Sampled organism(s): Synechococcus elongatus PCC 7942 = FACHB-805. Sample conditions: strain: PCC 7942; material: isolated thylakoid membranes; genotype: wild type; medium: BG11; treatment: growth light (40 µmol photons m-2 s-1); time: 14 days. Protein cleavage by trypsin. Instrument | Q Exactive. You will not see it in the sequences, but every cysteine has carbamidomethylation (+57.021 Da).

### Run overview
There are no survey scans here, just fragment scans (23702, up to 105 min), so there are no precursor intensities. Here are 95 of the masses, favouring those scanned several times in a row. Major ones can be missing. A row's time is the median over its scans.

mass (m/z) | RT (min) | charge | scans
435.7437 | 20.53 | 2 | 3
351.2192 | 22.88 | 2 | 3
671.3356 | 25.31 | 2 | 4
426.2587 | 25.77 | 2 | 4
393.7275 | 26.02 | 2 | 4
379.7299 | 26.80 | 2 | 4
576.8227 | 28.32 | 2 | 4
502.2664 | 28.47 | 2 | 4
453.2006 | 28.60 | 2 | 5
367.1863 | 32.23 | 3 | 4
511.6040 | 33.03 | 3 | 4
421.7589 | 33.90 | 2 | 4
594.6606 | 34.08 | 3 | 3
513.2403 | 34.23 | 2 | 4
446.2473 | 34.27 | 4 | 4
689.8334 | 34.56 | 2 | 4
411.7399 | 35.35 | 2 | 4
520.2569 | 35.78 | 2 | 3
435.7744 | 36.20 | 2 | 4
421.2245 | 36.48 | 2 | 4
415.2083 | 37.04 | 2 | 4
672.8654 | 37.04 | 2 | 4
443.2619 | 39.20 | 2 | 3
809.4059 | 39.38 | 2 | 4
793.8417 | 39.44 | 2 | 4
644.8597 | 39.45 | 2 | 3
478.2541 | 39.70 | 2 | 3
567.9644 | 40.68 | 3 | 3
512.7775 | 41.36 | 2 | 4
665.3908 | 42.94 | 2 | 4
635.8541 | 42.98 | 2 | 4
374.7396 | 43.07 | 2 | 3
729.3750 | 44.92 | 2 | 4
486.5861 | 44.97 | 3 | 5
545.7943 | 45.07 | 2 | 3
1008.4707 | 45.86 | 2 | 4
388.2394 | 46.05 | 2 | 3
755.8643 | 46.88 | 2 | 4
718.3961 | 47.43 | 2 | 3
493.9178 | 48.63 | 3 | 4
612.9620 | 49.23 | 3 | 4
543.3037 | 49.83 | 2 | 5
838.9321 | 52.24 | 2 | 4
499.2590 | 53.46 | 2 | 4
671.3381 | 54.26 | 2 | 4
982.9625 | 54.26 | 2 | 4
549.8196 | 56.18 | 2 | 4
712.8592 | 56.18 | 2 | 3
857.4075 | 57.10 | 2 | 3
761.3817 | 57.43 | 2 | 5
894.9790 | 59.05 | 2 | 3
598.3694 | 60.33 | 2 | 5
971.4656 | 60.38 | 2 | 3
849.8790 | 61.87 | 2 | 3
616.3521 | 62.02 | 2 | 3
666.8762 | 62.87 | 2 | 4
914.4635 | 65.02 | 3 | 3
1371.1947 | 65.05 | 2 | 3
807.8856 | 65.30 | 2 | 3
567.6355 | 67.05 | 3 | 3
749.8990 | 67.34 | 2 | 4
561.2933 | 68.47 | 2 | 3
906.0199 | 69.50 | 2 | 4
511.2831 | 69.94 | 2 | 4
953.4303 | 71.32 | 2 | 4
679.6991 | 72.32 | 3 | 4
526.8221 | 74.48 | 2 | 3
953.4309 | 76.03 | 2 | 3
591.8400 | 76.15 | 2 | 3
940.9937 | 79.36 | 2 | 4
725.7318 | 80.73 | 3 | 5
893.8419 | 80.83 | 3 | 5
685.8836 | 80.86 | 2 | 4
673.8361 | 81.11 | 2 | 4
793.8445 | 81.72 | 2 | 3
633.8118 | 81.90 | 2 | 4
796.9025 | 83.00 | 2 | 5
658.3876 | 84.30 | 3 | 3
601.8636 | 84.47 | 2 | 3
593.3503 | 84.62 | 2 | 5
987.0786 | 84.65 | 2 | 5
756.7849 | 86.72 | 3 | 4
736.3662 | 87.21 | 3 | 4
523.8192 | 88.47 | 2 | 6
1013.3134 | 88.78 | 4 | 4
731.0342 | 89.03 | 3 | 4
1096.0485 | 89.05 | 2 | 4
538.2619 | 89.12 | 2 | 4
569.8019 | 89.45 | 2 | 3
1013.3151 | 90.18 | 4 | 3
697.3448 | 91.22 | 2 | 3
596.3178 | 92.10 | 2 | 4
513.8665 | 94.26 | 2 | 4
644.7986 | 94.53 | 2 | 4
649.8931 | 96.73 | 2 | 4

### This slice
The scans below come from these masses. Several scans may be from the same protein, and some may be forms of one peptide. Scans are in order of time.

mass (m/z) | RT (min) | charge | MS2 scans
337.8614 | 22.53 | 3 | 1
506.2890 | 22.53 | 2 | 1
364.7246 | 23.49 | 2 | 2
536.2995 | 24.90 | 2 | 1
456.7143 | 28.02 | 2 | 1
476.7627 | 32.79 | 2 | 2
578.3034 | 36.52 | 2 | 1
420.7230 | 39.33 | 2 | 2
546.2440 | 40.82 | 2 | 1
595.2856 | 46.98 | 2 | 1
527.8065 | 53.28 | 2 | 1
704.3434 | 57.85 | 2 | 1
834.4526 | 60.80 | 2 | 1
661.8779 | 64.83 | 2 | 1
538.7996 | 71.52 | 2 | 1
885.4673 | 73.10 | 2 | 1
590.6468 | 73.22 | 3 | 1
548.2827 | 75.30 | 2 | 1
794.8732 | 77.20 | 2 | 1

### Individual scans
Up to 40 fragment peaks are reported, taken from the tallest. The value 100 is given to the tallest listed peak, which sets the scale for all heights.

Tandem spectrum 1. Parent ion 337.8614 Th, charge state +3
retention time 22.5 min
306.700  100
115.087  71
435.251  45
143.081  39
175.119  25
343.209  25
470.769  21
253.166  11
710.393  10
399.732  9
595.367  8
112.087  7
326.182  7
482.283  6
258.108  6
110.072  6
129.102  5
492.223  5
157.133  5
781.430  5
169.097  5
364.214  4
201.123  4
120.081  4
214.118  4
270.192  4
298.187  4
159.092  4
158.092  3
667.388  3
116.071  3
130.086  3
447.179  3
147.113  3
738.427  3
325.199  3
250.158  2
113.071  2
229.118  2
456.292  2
Ion assignments:
175.12: y1
343.21: y3
250.16: y4^2+
306.70: y5^2+
364.21: y6^2+
399.73: y7^2+
435.25: y8^2+
470.77: y9^2+
143.08: b2
214.12: b3
158.09: y1-NH3
325.20: y3-H2O
326.18: y3-NH3
482.28: y4-NH3
595.37: y5-NH3
298.19: y5-NH3^2+
710.39: y6-NH3
781.43: y7-NH3
115.09: a2
169.10: internal-PA
201.12: internal-DL-CO
229.12: internal-DL
258.11: internal-AAD
270.19: internal-LR
112.09: immonium R-NH3
Proposed sequence: AAAADLRPAR
ID confidence: high
Competing matches: none
From: Probable amidotransferase (Synpcc7942_1536, Q31N03)

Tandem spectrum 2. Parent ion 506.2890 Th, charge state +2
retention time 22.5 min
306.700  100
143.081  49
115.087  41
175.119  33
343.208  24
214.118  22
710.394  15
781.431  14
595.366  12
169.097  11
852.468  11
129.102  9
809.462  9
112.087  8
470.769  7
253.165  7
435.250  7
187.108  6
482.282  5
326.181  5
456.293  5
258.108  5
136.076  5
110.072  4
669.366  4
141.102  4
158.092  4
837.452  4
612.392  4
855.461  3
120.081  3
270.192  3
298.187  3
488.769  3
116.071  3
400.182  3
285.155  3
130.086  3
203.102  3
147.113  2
The same neutral mass as scan 1, in a different charge state and at about the same time. Recurring here: that scan's b2, b3, y1, y3, y5^2+, y8^2+ and y9^2+.
Ion assignments:
175.12: y1
343.21: y3
612.39: y5
306.70: y5^2+
435.25: y8^2+
470.77: y9^2+
143.08: b2
214.12: b3
285.16: b4
400.18: b5
669.37: b7
837.45: b9
158.09: y1-NH3
326.18: y3-NH3
482.28: y4-NH3
595.37: y5-NH3
298.19: y5-NH3^2+
710.39: y6-NH3
781.43: y7-NH3
852.47: y8-NH3
115.09: a2
809.46: a9
141.10: internal-PA-CO
169.10: internal-PA
258.11: internal-AAD
270.19: internal-LR
112.09: immonium R-NH3
Proposed sequence: AAAADLRPAR
ID confidence: high
Competing matches: none
From: Probable amidotransferase (Synpcc7942_1536, Q31N03)

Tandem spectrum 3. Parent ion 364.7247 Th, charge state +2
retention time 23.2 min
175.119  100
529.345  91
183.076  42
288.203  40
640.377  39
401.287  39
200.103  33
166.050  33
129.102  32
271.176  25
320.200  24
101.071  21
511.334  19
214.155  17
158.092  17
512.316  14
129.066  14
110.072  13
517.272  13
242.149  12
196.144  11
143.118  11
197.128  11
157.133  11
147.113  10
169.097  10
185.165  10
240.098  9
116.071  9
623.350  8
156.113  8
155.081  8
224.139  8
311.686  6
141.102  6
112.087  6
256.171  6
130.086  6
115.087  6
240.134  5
Ion assignments:
175.12: y1
288.20: y2
401.29: y3
529.35: y5
200.10: b2
158.09: y1-NH3
271.18: y2-NH3
512.32: y5-NH3
183.08: b2-NH3
240.10: b3-NH3
101.07: a1
129.07: internal-AG
242.15: internal-GAI
112.09: immonium R-NH3
Proposed sequence: QAGAILR
ID confidence: fairly high
Competing matches: none
From: Phosphopantetheine adenylyltransferase (coaD, Q55235)

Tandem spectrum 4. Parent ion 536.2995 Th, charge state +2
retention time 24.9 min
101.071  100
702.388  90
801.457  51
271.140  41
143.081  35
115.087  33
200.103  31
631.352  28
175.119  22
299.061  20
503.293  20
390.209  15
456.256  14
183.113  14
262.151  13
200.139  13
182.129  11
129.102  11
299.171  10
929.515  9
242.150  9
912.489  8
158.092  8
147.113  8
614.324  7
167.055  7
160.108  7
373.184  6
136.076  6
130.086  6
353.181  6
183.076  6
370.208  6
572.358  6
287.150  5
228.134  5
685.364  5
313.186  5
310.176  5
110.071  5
Ion assignments:
175.12: y1
262.15: y2
390.21: y3
503.29: y4
631.35: y5
702.39: y6
801.46: y7
929.52: y8
143.08: b2
271.14: b3
370.21: b4
158.09: y1-NH3
373.18: y3-NH3
614.32: y5-NH3
685.36: y6-NH3
912.49: y8-NH3
456.26: y8-H2O^2+
353.18: b4-NH3
115.09: a2
200.10: internal-AQ
200.14: internal-QV-CO
228.13: internal-QV
242.15: internal-QL
299.17: internal-AQV
313.19: internal-AQL
101.07: immonium Q
Proposed sequence: AAQVAQLQSR
ID confidence: high
Competing matches: none
From: Probable copper-transporting ATPase PacS (pacS, P37279)

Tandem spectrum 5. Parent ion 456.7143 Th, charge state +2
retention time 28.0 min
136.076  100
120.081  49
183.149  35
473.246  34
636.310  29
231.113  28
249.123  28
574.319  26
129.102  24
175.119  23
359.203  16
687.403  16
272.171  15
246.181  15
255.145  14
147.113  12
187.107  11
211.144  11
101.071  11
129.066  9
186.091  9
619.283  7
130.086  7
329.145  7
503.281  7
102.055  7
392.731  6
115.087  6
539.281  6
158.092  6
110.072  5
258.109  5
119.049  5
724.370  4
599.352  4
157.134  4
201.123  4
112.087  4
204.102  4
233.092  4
Ion assignments:
175.12: y1
272.17: y2
359.20: y3
473.25: y4
636.31: y5
158.09: y1-NH3
255.15: y2-NH3
619.28: y5-NH3
102.06: a1
249.12: a2
112.09: immonium R-NH3
120.08: immonium F
136.08: immonium Y
Proposed sequence: EFYNSPR
ID confidence: high
Competing matches: none
From: Uncharacterized protein (SEA0040, Q8GIT2)

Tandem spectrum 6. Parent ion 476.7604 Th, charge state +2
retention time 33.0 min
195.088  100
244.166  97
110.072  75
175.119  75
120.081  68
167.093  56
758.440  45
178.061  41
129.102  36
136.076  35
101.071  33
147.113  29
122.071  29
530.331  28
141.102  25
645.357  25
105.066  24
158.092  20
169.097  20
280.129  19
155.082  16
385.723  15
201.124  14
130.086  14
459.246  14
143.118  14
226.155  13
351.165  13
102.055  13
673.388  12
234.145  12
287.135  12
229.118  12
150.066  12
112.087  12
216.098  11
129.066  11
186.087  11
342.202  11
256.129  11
Ion assignments:
175.12: y1
530.33: y4
645.36: y5
758.44: y6
195.09: b2
158.09: y1-NH3
287.14: y2-NH3
167.09: a2
342.20: internal-LDI
102.06: immonium E
110.07: immonium H
112.09: immonium R-NH3
Proposed sequence: GHLDIIER
ID confidence: fairly high
Competing matches: none
From: Phosphopantetheine adenylyltransferase (coaD, Q55235)

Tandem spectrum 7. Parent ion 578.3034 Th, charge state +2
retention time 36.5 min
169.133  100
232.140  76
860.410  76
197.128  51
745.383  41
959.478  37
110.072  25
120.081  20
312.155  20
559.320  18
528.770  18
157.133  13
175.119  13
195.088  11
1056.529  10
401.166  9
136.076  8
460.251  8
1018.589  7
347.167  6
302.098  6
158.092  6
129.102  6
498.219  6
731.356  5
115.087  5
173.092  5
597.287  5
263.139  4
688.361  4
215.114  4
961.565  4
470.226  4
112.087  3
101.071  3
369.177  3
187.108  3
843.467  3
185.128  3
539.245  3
Ion assignments:
175.12: y1
232.14: y2
347.17: y3
460.25: y4
559.32: y5
688.36: y6
745.38: y7
860.41: y8
959.48: y9
1056.53: y10
528.77: y10^2+
197.13: b2
597.29: b6
158.09: y1-NH3
215.11: y2-NH3
169.13: a2
302.10: internal-DGE
312.16: internal-PVD
369.18: internal-PVDG
401.17: internal-VDGE
498.22: internal-PVDGE
112.09: immonium R-NH3
Proposed sequence: VPVDGEVIDGR
ID confidence: high
Competing matches: none
From: Probable copper-transporting ATPase PacS (pacS, P37279)

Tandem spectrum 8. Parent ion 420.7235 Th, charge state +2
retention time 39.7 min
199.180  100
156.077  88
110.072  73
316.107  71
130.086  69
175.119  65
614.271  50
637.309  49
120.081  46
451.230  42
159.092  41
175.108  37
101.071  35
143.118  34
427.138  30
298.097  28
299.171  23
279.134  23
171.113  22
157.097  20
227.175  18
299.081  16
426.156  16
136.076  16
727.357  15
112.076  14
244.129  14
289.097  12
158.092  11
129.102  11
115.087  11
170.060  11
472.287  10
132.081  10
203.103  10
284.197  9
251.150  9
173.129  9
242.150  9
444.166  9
Ion assignments:
156.08: y1
316.11: y2
444.17: y3
614.27: y5
727.36: y6
227.18: b2
284.20: b3
298.10: y2-H2O
426.16: y3-H2O
427.14: y3-NH3
199.18: a2
143.12: internal-LG-CO
171.11: internal-LG
242.15: internal-LQ
289.10: internal-QC
299.17: internal-GLQ
101.07: immonium Q
110.07: immonium H
Proposed sequence: ILGLQCH
ID confidence: high
Competing matches: none
From: Probable amidotransferase (Synpcc7942_1536, Q31N03)

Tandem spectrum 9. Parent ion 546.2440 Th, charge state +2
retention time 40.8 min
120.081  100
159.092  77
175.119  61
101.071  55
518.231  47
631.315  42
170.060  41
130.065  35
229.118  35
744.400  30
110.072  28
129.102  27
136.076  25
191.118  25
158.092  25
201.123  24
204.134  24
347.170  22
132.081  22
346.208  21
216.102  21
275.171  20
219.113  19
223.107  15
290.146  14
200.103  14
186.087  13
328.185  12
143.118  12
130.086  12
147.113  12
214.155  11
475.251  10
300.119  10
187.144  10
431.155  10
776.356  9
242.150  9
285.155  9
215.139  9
Ion assignments:
147.11: y1
204.13: y2
275.17: y3
346.21: y4
475.25: y5
776.36: y7
431.16: b3
129.10: y1-H2O
130.09: y1-NH3
159.09: immonium W
Proposed sequence: WEDWEAAGK
ID confidence: high
Competing matches: none
From: Probable copper-transporting ATPase PacS (pacS, P37279)

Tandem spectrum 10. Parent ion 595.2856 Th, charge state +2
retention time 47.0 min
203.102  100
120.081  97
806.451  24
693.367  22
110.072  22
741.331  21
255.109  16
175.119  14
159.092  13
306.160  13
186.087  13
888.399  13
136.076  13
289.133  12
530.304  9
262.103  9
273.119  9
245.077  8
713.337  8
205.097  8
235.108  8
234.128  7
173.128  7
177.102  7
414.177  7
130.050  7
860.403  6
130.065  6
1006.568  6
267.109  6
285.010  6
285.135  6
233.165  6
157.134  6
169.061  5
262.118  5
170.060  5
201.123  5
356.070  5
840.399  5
Ion assignments:
203.10: y2
205.10: b2
262.12: b3
741.33: b7
888.40: b8
177.10: a2
713.34: a7
860.40: a8
267.11: internal-EH
285.14: internal-HF
414.18: internal-EHF
110.07: immonium H
120.08: immonium F
Proposed sequence: FGGNVEHFVPS
ID confidence: high
Competing matches: none
From: Phosphopantetheine adenylyltransferase (coaD, Q55235)

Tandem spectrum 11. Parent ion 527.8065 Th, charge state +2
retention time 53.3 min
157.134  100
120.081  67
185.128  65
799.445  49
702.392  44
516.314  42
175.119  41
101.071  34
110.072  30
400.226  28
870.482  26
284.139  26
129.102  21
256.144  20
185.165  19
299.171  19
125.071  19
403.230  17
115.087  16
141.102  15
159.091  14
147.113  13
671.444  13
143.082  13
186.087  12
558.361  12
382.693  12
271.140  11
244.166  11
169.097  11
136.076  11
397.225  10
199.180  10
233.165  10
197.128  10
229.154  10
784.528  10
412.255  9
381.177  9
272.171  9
Ion assignments:
175.12: y1
403.23: y3
516.31: y4
702.39: y5
799.45: y6
400.23: y6^2+
870.48: y7
185.13: b2
157.13: a2
141.10: internal-AP-CO
169.10: internal-AP
256.14: internal-PW-CO
284.14: internal-PW
397.23: internal-PWL
159.09: immonium W
Proposed sequence: AIAPWLVER
ID confidence: high
Competing matches: none
From: Probable amidotransferase (Synpcc7942_1536, Q31N03)

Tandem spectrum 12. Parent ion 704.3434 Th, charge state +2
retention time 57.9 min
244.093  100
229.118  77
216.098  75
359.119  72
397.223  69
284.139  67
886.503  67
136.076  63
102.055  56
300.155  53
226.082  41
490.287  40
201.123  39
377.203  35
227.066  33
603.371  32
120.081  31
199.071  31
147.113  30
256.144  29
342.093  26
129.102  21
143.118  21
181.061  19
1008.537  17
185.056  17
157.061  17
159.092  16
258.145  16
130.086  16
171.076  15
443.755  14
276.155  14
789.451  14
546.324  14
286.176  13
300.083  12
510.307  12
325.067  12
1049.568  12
Ion assignments:
147.11: y1
276.16: y2
377.20: y3
490.29: y4
603.37: y5
789.45: y6
886.50: y7
443.76: y7^2+
1049.57: y8
244.09: b2
359.12: b3
129.10: y1-H2O
130.09: y1-NH3
258.15: y2-H2O
226.08: b2-H2O
227.07: b2-NH3
342.09: b3-NH3
216.10: a2
256.14: internal-PW-CO
284.14: internal-PW
397.22: internal-PWL
510.31: internal-PWLL
102.06: immonium E
136.08: immonium Y
159.09: immonium W
Proposed sequence: NEDYPWLLTEK
ID confidence: high
Competing matches: none
From: Probable amidotransferase (Synpcc7942_1536, Q31N03)

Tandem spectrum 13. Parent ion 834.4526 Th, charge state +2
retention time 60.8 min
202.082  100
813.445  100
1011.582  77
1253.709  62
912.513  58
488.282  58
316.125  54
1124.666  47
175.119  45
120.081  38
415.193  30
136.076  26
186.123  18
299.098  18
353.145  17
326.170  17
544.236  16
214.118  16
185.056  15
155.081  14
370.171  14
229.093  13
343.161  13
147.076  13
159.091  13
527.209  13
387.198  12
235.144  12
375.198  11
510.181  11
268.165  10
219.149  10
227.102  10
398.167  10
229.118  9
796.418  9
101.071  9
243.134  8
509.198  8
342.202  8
Ion assignments:
175.12: y1
375.20: y3
488.28: y4
813.45: y7
912.51: y8
1011.58: y9
1124.67: y10
1253.71: y11
202.08: b2
316.13: b3
415.19: b4
544.24: b5
796.42: y7-NH3
185.06: b2-NH3
299.10: b3-NH3
398.17: b4-NH3
527.21: b5-NH3
387.20: a4
186.12: internal-NV-CO
214.12: internal-NV
229.09: internal-NN
229.12: internal-VE
243.13: internal-EI
326.17: internal-PLD
342.20: internal-VEI
343.16: internal-NVE
Proposed sequence: SNNVEIVVPLDIAER
ID confidence: high
Competing matches: none
From: Uncharacterized protein (SEA0040, Q8GIT2)

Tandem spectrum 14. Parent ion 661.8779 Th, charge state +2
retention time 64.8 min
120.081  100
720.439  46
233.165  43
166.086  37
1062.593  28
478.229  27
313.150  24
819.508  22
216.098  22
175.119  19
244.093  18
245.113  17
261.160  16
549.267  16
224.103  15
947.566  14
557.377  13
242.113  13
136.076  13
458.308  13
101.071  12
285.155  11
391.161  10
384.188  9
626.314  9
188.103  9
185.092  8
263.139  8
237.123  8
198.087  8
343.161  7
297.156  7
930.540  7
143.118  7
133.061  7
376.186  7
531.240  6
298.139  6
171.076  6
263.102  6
Ion assignments:
175.12: y1
458.31: y4
557.38: y5
720.44: y6
819.51: y7
947.57: y8
1062.59: y9
261.16: b2
376.19: b3
930.54: y8-NH3
233.17: a2
216.10: internal-DQ-CO
244.09: internal-DQ
263.10: internal-FD
263.14: internal-VY
343.16: internal-DQV
391.16: internal-FDQ
101.07: immonium Q
120.08: immonium F
136.08: immonium Y
Proposed sequence: LFDQVYVAVLR
ID confidence: high
Competing matches: none
From: Phosphopantetheine adenylyltransferase (coaD, Q55235)

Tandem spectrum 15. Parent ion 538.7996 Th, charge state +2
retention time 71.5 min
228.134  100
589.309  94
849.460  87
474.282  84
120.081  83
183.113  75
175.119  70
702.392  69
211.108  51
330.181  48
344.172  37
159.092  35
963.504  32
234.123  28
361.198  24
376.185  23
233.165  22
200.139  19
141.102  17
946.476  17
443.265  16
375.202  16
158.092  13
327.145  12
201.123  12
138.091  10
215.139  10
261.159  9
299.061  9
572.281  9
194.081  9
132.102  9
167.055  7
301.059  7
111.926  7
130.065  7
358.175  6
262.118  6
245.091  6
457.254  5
Ion assignments:
175.12: y1
361.20: y2
474.28: y3
589.31: y4
702.39: y5
849.46: y6
963.50: y7
228.13: b2
375.20: b3
158.09: y1-NH3
344.17: y2-NH3
457.25: y3-NH3
572.28: y4-NH3
946.48: y7-NH3
211.11: b2-NH3
358.18: b3-NH3
200.14: a2
233.17: internal-FL-CO
234.12: internal-NF-CO
261.16: internal-FL
262.12: internal-NF
376.19: internal-FLD
120.08: immonium F
159.09: immonium W
Proposed sequence: LNFLDIWR
ID confidence: high
Competing matches: none
From: Uncharacterized protein (SEA0040, Q8GIT2)

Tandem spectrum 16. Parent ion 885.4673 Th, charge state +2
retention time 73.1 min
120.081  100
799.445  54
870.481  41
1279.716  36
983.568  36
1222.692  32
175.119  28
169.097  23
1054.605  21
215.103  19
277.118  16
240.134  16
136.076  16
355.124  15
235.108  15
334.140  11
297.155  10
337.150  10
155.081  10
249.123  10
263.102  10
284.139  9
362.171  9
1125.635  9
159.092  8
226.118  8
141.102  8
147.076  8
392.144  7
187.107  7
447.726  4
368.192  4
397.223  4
Compared with scan 11, the neutral mass is about 715.32 Da heavier. Shared peaks include scan 11's y1, y6 and y7.
Ion assignments:
175.12: y1
799.45: y6
870.48: y7
983.57: y8
1054.61: y9
1125.64: y10
1222.69: y11
1279.72: y12
215.10: b2
362.17: b3
187.11: a2
141.10: internal-PA-CO
155.08: internal-GP
169.10: internal-PA
226.12: internal-GPA
235.11: internal-DF-CO
240.13: internal-PAA
249.12: internal-FE-CO
263.10: internal-DF
277.12: internal-FE
284.14: internal-PW
297.16: internal-GPAA
334.14: internal-FEG
392.14: internal-DFE
397.22: internal-PWL
120.08: immonium F
159.09: immonium W
Proposed sequence: VDFEGPAAIAPWLVER
ID confidence: high
Competing matches: none
From: Probable amidotransferase (Synpcc7942_1536, Q31N03)

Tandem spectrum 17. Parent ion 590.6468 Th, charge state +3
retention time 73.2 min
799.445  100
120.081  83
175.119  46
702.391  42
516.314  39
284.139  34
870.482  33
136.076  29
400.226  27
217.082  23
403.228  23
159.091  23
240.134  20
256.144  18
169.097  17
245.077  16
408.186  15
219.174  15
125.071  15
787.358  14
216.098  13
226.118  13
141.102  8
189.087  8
The same neutral mass as scan 16, in a different charge state and at about the same time. The peaks in common include that scan's y1, y6 and y7.
Ion assignments:
175.12: y1
403.23: y3
516.31: y4
702.39: y5
799.45: y6
400.23: y6^2+
870.48: y7
787.36: b8
141.10: internal-PA-CO
169.10: internal-PA
226.12: internal-GPA
240.13: internal-PAA
256.14: internal-PW-CO
284.14: internal-PW
120.08: immonium F
159.09: immonium W
Proposed sequence: VDFEGPAAIAPWLVER
ID confidence: fairly high
Competing matches: none
From: Probable amidotransferase (Synpcc7942_1536, Q31N03)

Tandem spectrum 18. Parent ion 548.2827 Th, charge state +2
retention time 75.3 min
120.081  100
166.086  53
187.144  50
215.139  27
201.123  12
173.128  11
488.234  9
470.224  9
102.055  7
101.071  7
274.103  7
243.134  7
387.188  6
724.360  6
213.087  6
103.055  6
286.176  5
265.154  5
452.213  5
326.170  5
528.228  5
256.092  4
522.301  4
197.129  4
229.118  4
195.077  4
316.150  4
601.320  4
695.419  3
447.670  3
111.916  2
Ion assignments:
166.09: y1
265.15: y2
215.14: b2
286.18: b3
488.23: b5
601.32: b6
197.13: b2-H2O
470.22: b5-H2O
187.14: a2
173.13: internal-TV-CO
201.12: internal-TV
229.12: internal-DL
243.13: internal-LE
256.09: internal-ASD-H2O
274.10: internal-ASD
316.15: internal-SDL
387.19: internal-LASD
102.06: immonium E
120.08: immonium F
Proposed sequence: TLASDLETVF
ID confidence: high
Competing matches: none
From: Phosphopantetheine adenylyltransferase (coaD, Q55235)

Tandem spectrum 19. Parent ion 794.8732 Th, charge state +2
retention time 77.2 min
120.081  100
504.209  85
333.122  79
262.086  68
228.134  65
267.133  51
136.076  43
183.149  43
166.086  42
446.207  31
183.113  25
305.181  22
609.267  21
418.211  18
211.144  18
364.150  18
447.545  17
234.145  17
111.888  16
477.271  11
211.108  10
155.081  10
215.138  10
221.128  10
Ion assignments:
166.09: y1
267.13: y2
477.27: y4
262.09: b2
333.12: b3
446.21: b4
609.27: b5
418.21: a4
155.08: internal-PG
183.15: internal-PI-CO
211.14: internal-PI
215.14: internal-IT
504.21: internal-PGSFD
120.08: immonium F
136.08: immonium Y
Proposed sequence: M[+15.9949]NAIYPGSFDPITF
ID confidence: high
Competing matches: none
From: Phosphopantetheine adenylyltransferase (coaD, Q55235)

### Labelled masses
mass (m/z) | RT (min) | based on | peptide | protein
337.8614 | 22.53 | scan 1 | AAAADLRPAR | Probable amidotransferase (Q31N03)
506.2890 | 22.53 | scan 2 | AAAADLRPAR | Probable amidotransferase (Q31N03)
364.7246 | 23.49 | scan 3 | QAGAILR | coaD
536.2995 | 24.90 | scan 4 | AAQVAQLQSR | pacS
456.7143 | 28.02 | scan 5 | EFYNSPR | Uncharacterized protein (Q8GIT2)
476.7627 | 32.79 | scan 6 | GHLDIIER | coaD
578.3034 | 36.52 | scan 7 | VPVDGEVIDGR | pacS
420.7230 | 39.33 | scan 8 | ILGLQCH | Probable amidotransferase (Q31N03)
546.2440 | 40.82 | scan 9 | WEDWEAAGK | pacS
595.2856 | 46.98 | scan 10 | FGGNVEHFVPS | coaD
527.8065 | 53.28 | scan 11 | AIAPWLVER | Probable amidotransferase (Q31N03)
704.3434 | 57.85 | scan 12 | NEDYPWLLTEK | Probable amidotransferase (Q31N03)
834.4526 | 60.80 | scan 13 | SNNVEIVVPLDIAER | Uncharacterized protein (Q8GIT2)
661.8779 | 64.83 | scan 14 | LFDQVYVAVLR | coaD
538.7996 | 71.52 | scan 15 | LNFLDIWR | Uncharacterized protein (Q8GIT2)
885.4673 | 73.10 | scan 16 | VDFEGPAAIAPWLVER | Probable amidotransferase (Q31N03)
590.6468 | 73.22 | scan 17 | VDFEGPAAIAPWLVER | Probable amidotransferase (Q31N03)
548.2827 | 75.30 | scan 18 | TLASDLETVF | coaD
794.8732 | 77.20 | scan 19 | M[+15.9949]NAIYPGSFDPITF | coaD

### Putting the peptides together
- Scans 1, 2, 8, 11, 12, 16 and 17: 5 peptides of Probable amidotransferase (Synpcc7942_1536, Q31N03). These scans cover residues 9-24, 60-70, 166-172 and 186-195 of its 226 residues.
- Scans 3, 6, 10, 14, 18 and 19: 6 peptides of Phosphopantetheine adenylyltransferase (coaD, Q55235). These scans cover residues 1-22, 26-36, 80-86, 106-115 and 136-146 of its 166 residues.
- Scans 4, 7 and 9: 3 peptides of Probable copper-transporting ATPase PacS (pacS, P37279). These scans cover residues 268-278, 536-544 and 616-625 of its 747 residues.
- Scans 5, 13 and 15: 3 peptides of Uncharacterized protein (SEA0040, Q8GIT2). These scans cover residues 483-497, 500-506 and 512-519 of its 526 residues.